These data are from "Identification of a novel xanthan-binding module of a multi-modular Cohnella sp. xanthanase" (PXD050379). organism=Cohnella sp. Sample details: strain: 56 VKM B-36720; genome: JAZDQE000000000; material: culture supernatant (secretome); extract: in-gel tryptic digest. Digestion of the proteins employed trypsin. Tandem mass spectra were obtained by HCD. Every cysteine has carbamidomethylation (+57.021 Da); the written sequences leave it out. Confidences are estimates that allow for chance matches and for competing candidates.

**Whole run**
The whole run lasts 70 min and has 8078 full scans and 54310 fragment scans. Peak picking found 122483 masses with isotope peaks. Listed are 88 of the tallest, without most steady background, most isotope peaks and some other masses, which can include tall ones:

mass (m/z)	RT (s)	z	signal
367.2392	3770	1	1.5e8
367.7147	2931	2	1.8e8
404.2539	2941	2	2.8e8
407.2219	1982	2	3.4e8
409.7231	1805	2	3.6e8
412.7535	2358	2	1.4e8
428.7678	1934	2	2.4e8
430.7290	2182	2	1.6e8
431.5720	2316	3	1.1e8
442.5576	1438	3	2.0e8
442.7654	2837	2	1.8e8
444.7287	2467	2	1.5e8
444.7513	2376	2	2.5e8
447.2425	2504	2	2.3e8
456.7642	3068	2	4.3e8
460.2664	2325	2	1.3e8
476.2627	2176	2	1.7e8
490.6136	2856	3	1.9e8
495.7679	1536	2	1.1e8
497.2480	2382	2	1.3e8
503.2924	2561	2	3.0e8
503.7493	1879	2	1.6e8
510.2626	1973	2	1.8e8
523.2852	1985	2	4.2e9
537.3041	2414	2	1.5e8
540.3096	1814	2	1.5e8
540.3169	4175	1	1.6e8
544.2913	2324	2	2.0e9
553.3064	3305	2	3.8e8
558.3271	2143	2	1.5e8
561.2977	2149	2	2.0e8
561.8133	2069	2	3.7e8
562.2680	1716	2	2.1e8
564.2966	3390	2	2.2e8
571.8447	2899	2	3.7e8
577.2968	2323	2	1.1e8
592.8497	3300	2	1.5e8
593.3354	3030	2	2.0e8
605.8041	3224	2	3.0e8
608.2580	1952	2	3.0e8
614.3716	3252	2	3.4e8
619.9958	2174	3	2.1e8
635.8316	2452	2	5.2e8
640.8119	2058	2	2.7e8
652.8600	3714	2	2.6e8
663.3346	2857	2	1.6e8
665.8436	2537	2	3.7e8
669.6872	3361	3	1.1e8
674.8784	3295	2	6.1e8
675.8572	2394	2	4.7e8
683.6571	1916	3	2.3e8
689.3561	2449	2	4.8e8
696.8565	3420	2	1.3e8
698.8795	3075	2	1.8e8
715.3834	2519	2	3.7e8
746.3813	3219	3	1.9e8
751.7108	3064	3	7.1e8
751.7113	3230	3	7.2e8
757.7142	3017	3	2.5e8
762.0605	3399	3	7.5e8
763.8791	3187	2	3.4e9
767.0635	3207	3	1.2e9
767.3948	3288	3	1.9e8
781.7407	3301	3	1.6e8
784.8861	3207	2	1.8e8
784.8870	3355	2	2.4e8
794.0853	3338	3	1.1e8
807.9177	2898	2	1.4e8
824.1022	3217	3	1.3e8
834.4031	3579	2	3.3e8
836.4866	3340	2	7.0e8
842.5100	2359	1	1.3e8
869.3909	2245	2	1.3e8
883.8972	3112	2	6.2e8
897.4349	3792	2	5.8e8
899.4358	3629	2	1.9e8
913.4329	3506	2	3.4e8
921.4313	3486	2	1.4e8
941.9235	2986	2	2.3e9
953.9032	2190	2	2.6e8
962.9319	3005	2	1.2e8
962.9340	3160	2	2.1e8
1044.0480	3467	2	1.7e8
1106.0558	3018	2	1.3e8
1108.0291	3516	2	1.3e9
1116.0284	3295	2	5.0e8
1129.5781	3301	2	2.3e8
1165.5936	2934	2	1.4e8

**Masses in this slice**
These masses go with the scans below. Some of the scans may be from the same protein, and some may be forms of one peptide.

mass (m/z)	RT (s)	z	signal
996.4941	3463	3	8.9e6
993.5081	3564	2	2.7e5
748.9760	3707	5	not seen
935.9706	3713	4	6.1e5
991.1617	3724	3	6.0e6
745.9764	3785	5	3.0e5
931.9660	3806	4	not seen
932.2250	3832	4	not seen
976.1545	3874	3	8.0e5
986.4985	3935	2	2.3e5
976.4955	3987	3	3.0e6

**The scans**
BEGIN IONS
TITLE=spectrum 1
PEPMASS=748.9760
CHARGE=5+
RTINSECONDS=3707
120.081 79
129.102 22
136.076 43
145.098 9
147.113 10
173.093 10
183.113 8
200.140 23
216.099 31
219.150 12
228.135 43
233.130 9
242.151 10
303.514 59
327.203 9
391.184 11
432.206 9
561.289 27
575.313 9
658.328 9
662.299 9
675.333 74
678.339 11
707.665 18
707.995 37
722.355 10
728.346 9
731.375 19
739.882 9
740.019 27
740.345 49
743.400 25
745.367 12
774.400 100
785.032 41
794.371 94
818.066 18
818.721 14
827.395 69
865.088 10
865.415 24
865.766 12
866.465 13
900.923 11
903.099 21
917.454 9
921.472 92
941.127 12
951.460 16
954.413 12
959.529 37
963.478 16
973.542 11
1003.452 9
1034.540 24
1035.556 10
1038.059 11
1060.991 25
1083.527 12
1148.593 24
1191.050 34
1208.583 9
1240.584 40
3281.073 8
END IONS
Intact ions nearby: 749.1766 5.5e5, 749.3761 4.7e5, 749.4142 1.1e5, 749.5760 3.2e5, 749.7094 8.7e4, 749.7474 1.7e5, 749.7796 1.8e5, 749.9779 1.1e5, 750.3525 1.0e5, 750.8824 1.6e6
Ions assigned: 120.08: imm F | 129.10: y1-H2O | 136.08: imm Y | 147.11: y1 | 200.14: int. LN-CO | 228.14: int. LN | 327.20: int. VLN | 391.18: y3 | 432.21: b4 | 561.29: y5 | 675.33: y6 | 707.67: b18+++ | 708.00: b18+++ 13C | 740.02: b19+++ | 745.37: precursor-H2O^5 | 774.40: y7 | 794.37: b20+++ | 827.40: b21+++ | 865.09: b22+++ | 865.42: b22+++ 13C | 903.10: b23+++ | 921.47: y8 | 1060.99: b18++ | 1148.59: y10 | 1191.05: b20++ | 1240.58: b21++
Best hit: TSKDPDRAM[+15.9949]M[+15.9949]VLNYLHTDPYVINLFVNGIEDK
Confidence in the match: very likely

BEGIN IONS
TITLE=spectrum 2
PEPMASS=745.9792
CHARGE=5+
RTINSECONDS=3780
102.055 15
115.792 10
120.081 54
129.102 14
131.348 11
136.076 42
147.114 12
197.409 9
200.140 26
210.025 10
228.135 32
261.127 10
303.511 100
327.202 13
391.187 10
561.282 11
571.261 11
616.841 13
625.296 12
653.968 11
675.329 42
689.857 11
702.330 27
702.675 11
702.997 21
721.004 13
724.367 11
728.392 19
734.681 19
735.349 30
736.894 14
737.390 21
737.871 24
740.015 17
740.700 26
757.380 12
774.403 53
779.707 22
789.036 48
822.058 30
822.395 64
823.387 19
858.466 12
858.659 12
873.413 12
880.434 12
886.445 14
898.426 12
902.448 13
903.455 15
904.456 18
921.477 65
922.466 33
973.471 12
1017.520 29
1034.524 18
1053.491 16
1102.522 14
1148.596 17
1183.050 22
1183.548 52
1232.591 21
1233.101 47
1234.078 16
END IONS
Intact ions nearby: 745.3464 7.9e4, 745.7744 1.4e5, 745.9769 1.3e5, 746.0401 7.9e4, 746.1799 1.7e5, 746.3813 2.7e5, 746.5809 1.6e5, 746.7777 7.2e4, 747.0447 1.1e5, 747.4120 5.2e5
Ions assigned: 102.06: imm E | 120.08: imm F | 129.10: y1-H2O | 136.08: imm Y | 147.11: y1 | 327.20: int. VLN | 391.19: y3 | 561.28: y5 | 675.33: y6 | 702.33: b18+++ | 734.68: b19+++ | 757.38: y7-NH3 | 774.40: y7 | 789.04: b20+++ | 822.06: b21+++ | 822.40: b21+++ 13C | 903.46: y8-H2O | 904.46: y8-NH3 | 921.48: y8 | 1017.52: b26+++ | 1148.60: y10 | 1183.05: b20++ | 1183.55: b20++ 13C | 1232.59: b21++ | 1233.10: b21++ 13C
Best hit: TSKDPDRAMM[+15.9949]VLNYLHTDPYVINLFVNGIEDK picked at isotope +1
Confidence in the match: likely
Runners-up: TSKDPDRAM[+15.9949]MVLNYLHTDPYVINLFVNGIEDK picked at isotope +1, long shot

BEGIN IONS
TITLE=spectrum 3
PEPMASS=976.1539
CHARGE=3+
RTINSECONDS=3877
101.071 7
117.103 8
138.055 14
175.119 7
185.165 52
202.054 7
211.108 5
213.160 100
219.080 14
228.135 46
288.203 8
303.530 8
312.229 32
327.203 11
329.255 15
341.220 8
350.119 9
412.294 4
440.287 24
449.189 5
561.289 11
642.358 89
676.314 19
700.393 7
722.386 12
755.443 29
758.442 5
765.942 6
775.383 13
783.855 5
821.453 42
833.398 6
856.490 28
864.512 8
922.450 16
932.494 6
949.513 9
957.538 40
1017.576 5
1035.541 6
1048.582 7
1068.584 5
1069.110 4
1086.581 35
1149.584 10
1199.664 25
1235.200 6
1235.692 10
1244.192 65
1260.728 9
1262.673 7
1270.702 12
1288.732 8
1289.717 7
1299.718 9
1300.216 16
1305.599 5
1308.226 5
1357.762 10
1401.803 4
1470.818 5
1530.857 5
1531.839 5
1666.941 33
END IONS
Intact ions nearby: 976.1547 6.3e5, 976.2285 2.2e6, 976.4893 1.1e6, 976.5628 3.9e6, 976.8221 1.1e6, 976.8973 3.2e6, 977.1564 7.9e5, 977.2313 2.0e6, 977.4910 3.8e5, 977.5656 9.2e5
Ions assigned: 219.08: b2 | 350.12: b3 | 449.19: b4 | 561.29: y5 | 676.31: b6 | 775.38: y7 | 922.45: y8 | 1035.54: y9 | 1149.58: y10 | 1262.67: y11 | 1305.60: b11
Best hit: AM[+15.9949]MVLNYLHTDPYVINLFVN[+0.9840]GIEDK
Confidence in the match: very likely

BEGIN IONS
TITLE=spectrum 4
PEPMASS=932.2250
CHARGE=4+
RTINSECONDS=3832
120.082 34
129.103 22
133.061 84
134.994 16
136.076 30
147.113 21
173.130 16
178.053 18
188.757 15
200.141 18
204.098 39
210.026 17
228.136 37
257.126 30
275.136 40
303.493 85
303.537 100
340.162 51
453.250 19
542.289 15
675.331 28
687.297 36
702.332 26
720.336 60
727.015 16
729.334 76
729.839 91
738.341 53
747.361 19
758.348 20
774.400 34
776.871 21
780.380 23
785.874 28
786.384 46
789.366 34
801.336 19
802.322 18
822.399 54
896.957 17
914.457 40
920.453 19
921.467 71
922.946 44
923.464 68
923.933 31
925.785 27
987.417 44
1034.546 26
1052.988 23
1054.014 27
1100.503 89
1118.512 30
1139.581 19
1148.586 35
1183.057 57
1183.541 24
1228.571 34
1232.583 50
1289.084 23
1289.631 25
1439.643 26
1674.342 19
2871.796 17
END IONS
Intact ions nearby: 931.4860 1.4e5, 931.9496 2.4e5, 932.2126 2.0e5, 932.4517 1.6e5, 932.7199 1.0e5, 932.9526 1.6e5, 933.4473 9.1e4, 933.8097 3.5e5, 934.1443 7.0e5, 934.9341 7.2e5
Ions assigned: 120.08: imm F | 129.10: y1-H2O | 136.08: imm Y | 147.11: y1 | 675.33: y6 | 702.33: b18+++ | 729.84: b13-NH3++ | 738.34: b13++ | 774.40: y7 | 921.47: y8 | 1034.55: y9 | 1052.99: b18++ | 1148.59: y10 | 1183.06: b20++ | 1232.58: b21++
Best hit: TSKDPDRAMM[+15.9949]VLNYLHTDPYVINLFVNGIEDK picked at isotope +1
Confidence in the match: toss-up
Runners-up: TSKDPDRAM[+15.9949]MVLNYLHTDPYVINLFVNGIEDK picked at isotope +1, long shot

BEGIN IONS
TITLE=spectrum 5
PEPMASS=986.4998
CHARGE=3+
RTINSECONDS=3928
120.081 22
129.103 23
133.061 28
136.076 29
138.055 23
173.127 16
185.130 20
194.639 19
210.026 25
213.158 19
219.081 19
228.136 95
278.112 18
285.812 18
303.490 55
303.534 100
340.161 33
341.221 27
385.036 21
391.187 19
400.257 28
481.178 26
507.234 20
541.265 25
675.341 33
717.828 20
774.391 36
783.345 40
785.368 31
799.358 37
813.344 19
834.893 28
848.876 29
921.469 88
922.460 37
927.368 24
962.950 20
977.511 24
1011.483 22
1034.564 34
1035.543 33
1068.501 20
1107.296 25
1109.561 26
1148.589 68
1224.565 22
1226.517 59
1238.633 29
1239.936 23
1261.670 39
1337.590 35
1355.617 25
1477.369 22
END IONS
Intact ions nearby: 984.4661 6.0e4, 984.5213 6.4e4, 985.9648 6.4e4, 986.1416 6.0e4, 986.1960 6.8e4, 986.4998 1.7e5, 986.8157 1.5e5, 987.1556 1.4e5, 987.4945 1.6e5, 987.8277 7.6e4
Against scan 1, this peptide measures about 783.37 Da lighter. Shared peaks include scan 1's y3, y6, y7, y8 and y10. Moved by the same mass, divided by the ion's charge: scan 1's b20++ to 799.36 (b13++ here).
Ions assigned: 120.08: imm F | 129.10: y1-H2O | 136.08: imm Y | 219.08: b2 | 341.22: int. INL | 391.19: y3 | 481.18: b4 | 675.34: y6 | 717.83: b12++ | 774.39: y7 | 799.36: b13++ | 848.88: b14++ | 921.47: y8 | 1034.56: y9 | 1035.54: y18-NH3++ | 1148.59: y10 | 1261.67: y11 | 1337.59: b11
Best hit: AM[+15.9949]M[+31.9898]VLNYLHTDPYVINLFVNGIEDK
Confidence in the match: very likely

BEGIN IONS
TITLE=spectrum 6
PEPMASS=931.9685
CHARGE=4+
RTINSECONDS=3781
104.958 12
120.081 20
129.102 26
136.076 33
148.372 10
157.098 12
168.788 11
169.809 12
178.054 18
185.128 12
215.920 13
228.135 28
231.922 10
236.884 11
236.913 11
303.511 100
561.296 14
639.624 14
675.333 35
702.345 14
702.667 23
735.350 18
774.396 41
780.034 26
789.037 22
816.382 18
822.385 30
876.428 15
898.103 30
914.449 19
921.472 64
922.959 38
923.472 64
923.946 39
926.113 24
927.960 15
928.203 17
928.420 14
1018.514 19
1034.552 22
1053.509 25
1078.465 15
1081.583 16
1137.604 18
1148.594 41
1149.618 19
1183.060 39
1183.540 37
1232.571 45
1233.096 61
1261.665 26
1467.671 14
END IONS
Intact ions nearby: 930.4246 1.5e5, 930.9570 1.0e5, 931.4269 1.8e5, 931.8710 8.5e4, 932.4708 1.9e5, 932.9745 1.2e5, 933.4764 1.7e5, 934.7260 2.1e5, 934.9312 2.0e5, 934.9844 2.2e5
Against scan 1, the neutral mass is about 16.00 Da lighter. The peaks in common include that scan's y5, y6, y7, y8 and y10. Shifted by that mass, divided by the ion's charge: scan 1's b20++ to 1183.06, b20+++ to 789.04, b21++ to 1232.57.
Ions assigned: 120.08: imm F | 129.10: y1-H2O | 136.08: imm Y | 561.30: y5 | 675.33: y6 | 774.40: y7 | 789.04: b20+++ | 876.43: b15++ | 921.47: y8 | 1034.55: y9 | 1148.59: y10 | 1183.06: b20++ | 1232.57: b21++ | 1261.67: y11
Best hit: TSKDPDRAMM[+15.9949]VLNYLHTDPYVINLFVNGIEDK
Confidence in the match: toss-up
Runners-up: TSKDPDRAM[+15.9949]MVLNYLHTDPYVINLFVNGIEDK, long shot

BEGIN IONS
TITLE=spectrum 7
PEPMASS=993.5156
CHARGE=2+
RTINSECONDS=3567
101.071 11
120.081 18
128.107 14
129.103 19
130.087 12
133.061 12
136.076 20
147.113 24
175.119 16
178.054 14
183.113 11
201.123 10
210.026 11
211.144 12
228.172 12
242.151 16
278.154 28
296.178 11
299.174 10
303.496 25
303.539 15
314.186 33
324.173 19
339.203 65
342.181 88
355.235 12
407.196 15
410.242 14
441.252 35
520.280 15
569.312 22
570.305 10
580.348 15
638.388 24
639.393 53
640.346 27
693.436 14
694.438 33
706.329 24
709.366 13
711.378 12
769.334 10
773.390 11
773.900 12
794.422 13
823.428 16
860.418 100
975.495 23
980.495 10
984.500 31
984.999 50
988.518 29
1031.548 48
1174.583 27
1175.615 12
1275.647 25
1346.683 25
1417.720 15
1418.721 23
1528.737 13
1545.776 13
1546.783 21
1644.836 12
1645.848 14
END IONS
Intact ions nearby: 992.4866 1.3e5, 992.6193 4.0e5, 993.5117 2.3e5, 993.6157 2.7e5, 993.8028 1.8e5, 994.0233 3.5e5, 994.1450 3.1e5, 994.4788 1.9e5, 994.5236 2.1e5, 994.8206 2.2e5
Ions assigned: 101.07: imm Q | 128.11: a1 | 129.10: y1-H2O | 130.09: y1-NH3 | 147.11: y1 | 278.15: y2 | 299.17: int. VQA | 314.19: a2 | 324.17: b2-H2O | 342.18: b2 | 407.20: y3 | 441.25: b3 | 520.28: y4 | 569.31: b4 | 640.35: b5 | 709.37: y13++ | 711.38: b6 | 773.39: y14++ | 794.42: b7-H2O | 860.42: y8 | 980.50: b8-H2O | 984.50: precursor-H2O++ | 985.00: precursor-NH3++ | 988.52: y9 | 1174.58: y10 | 1275.65: y11 | 1346.68: y12 | 1417.72: y13 | 1418.72: y13 13C | 1528.74: y14-NH3 | 1545.78: y14 | 1546.78: y14 13C | 1644.84: y15 | 1645.85: y15 13C
Best hit: [+42.0106]-IWVQAATWKPGADIEMK
Confidence in the match: very likely

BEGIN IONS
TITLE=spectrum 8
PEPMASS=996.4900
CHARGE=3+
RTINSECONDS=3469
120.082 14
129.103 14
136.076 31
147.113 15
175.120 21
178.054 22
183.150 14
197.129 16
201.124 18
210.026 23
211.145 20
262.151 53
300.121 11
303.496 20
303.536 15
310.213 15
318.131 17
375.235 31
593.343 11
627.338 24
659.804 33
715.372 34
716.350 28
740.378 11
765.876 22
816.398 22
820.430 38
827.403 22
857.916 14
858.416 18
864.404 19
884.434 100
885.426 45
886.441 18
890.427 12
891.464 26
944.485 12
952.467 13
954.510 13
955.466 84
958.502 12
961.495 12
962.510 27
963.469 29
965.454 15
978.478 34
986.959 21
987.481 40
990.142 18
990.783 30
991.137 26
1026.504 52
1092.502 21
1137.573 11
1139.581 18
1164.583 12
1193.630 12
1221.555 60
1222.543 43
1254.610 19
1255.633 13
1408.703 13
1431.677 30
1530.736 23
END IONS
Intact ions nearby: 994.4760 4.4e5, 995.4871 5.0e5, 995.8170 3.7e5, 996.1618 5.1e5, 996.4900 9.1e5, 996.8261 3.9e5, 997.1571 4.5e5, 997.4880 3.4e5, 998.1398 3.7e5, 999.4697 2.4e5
Ions assigned: 120.08: imm F | 136.08: imm Y | 175.12: y1 | 183.15: int. PI-CO | 201.12: int. VT | 211.15: int. PI | 262.15: y2 | 300.12: int. TTD-H2O | 310.21: int. PIV | 318.13: int. TTD | 375.24: y3 | 593.34: y5 | 627.34: int. PIVTTD | 659.80: b11++ | 716.35: b12++ | 740.38: y6 | 765.88: b13++ | 816.40: b14++ | 820.43: y8-CH4SO | 827.40: y7 | 857.92: b15-H2O++ | 858.42: b15-H2O++ 13C | 864.40: b7 | 884.43: y8 | 891.46: y9-CH4SO | 955.47: y9 | 962.51: y10-CH4SO | 963.47: b8 | 990.14: precursor-H2O+++ | 1026.50: y10 | 1092.50: b9 | 1139.58: y11 | 1221.56: b10 | 1254.61: y12 | 1431.68: b12 | 1530.74: b13
Best hit: YDYVSHVVEEPIVTTDLAAGSM[+15.9949]FAISR picked at isotope +1
Confidence in the match: near certain

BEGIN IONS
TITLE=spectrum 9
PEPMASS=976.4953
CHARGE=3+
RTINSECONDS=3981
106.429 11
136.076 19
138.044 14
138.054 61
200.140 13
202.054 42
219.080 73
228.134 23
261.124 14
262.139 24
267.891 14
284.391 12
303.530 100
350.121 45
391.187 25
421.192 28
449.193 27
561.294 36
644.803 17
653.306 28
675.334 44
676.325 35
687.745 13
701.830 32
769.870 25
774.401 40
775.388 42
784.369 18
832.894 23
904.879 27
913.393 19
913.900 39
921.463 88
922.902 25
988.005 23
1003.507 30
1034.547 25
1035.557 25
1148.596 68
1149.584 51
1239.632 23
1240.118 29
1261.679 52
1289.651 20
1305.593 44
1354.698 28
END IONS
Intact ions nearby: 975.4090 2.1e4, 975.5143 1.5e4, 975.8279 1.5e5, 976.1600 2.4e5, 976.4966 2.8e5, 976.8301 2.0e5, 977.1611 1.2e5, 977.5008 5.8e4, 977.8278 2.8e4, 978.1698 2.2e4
Ions assigned: 136.08: imm Y | 200.14: int. LN-CO | 219.08: b2 | 228.13: int. LN | 261.12: int. PY | 262.14: y2 | 350.12: b3 | 391.19: y3 | 421.19: a4 | 449.19: b4 | 561.29: y5 | 653.31: b11++ | 675.33: y6 | 676.33: b6 | 701.83: b12++ | 774.40: y7 | 775.39: b7-CH4SO | 832.89: b14++ | 921.46: y8 | 1034.55: y9 | 1035.56: y9 13C | 1148.60: y10 | 1261.68: y11 | 1305.59: b11
Best hit: AM[+15.9949]MVLNYLHTDPYVINLFVNGIEDK picked at isotope +2
Confidence in the match: very likely
Runners-up: AM[+15.9949]MVLNYLHTDPYVIN[+0.9840]LFVNGIEDK picked at isotope +1, long shot

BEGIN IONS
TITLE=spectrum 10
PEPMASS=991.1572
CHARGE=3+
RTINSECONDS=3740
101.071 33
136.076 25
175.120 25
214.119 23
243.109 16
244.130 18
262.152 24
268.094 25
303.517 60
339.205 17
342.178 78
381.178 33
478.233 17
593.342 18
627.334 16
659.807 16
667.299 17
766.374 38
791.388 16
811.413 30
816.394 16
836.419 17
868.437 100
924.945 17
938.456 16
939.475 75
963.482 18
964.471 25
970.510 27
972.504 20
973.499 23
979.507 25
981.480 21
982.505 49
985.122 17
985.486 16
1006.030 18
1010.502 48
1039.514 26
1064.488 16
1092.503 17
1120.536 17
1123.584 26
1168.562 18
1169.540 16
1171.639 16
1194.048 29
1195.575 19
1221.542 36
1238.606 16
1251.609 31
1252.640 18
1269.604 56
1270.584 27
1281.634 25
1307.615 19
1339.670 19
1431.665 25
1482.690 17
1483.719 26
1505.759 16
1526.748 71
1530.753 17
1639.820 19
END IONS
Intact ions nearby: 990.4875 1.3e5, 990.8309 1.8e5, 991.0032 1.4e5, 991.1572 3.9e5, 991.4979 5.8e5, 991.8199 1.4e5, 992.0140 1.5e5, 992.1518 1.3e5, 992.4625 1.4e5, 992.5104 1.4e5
Ions assigned: 136.08: imm Y | 175.12: y1 | 262.15: y2 | 593.34: y5 | 627.33: int. PIVTTD | 659.81: b11++ | 811.41: y7 | 816.39: b14++ | 868.44: y8 | 939.48: y9 | 1010.50: y10 | 1092.50: b9 | 1123.58: y11 | 1221.54: b10 | 1238.61: y12 | 1339.67: y13 | 1431.67: b12 | 1530.75: b13
Best hit: YDYVSHVVEEPIVTTDLAAGSMFAISR picked at isotope +1
Confidence in the match: near certain

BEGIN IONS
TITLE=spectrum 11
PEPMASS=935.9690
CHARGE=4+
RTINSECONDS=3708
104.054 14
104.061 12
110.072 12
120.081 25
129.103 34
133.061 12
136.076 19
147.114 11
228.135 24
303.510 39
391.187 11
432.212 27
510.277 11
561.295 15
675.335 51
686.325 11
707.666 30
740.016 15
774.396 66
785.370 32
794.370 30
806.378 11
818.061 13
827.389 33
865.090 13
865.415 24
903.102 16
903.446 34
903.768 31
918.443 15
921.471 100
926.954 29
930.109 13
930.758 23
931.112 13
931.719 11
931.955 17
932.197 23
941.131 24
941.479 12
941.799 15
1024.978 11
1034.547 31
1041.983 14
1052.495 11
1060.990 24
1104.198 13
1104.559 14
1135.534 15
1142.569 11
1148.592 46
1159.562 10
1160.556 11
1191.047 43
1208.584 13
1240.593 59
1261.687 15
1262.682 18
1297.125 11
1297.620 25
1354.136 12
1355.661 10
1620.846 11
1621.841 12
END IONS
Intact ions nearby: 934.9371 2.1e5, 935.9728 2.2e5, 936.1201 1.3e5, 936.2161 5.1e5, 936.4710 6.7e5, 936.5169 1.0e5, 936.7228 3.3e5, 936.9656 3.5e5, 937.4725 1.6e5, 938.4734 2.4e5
The same neutral mass as scan 1, at another charge and at about the same time. The peaks in common include scan 1's b23+++, y1, y3, y5, y6, y7, y8 and y10.
Ions assigned: 104.05: imm M | 110.07: imm H | 120.08: imm F | 129.10: y1-H2O | 136.08: imm Y | 147.11: y1 | 228.14: int. LN | 391.19: y3 | 432.21: b4 | 561.30: y5 | 675.34: y6 | 707.67: b18+++ | 740.02: b19+++ | 774.40: y7 | 794.37: b20+++ | 827.39: b21+++ | 865.09: b22+++ | 903.10: b23+++ | 903.45: y8-H2O | 921.47: y8 | 931.72: precursor-NH3++++ | 1034.55: y9 | 1052.50: b18-NH3++ | 1060.99: b18++ | 1148.59: y10 | 1160.56: b30+++ | 1191.05: b20++ | 1240.59: b21++ | 1261.69: y11 | 1262.68: y11 13C | 1297.13: b22++ | 1297.62: b22++ 13C | 1354.14: b23++ | 1620.85: y14 | 1621.84: y14 13C
Best hit: TSKDPDRAM[+15.9949]M[+15.9949]VLNYLHTDPYVINLFVNGIEDK
Confidence in the match: very likely

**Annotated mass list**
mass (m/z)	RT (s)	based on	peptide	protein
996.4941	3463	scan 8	YDYVSHVVEEPIVTTDLAAGSM[+15.9949]FAISR picked at isotope +1	ABC transporter substrate-binding protein (A0ABT6TMN1)
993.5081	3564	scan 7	[+42.0106]-IWVQAATWKPGADIEMK	ABC transporter substrate-binding protein (A0ABT6TMN1)
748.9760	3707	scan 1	TSKDPDRAM[+15.9949]M[+15.9949]VLNYLHTDPYVINLFVNGIEDK	ABC transporter substrate-binding protein (A0ABT6TMN1)
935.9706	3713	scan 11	TSKDPDRAM[+15.9949]M[+15.9949]VLNYLHTDPYVINLFVNGIEDK	ABC transporter substrate-binding protein (A0ABT6TMN1)
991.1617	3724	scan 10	YDYVSHVVEEPIVTTDLAAGSMFAISR picked at isotope +1	ABC transporter substrate-binding protein (A0ABT6TMN1)
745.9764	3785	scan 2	TSKDPDRAMM[+15.9949]VLNYLHTDPYVINLFVNGIEDK picked at isotope +1 (site uncertain)	ABC transporter substrate-binding protein (A0ABT6TMN1)
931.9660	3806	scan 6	TSKDPDRAMM[+15.9949]VLNYLHTDPYVINLFVNGIEDK (site uncertain)	ABC transporter substrate-binding protein (A0ABT6TMN1)
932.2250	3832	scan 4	TSKDPDRAMM[+15.9949]VLNYLHTDPYVINLFVNGIEDK picked at isotope +1 (site uncertain)	ABC transporter substrate-binding protein (A0ABT6TMN1)
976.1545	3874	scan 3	AM[+15.9949]MVLNYLHTDPYVINLFVN[+0.9840]GIEDK	ABC transporter substrate-binding protein (A0ABT6TMN1)
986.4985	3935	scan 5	AM[+15.9949]M[+31.9898]VLNYLHTDPYVINLFVNGIEDK	ABC transporter substrate-binding protein (A0ABT6TMN1)
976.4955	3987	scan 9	AM[+15.9949]MVLNYLHTDPYVINLFVNGIEDK picked at isotope +2	ABC transporter substrate-binding protein (A0ABT6TMN1)

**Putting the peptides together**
- Scans 1, 2, 3, 4, 5, 6, 7, 8, 9, 10 and 11: 4 peptides of ABC transporter substrate-binding protein (KB449_19570, A0ABT6TMN1, Cohnella hashimotonis). These scans cover residues 328-344 and 351-409 of its 538 residues.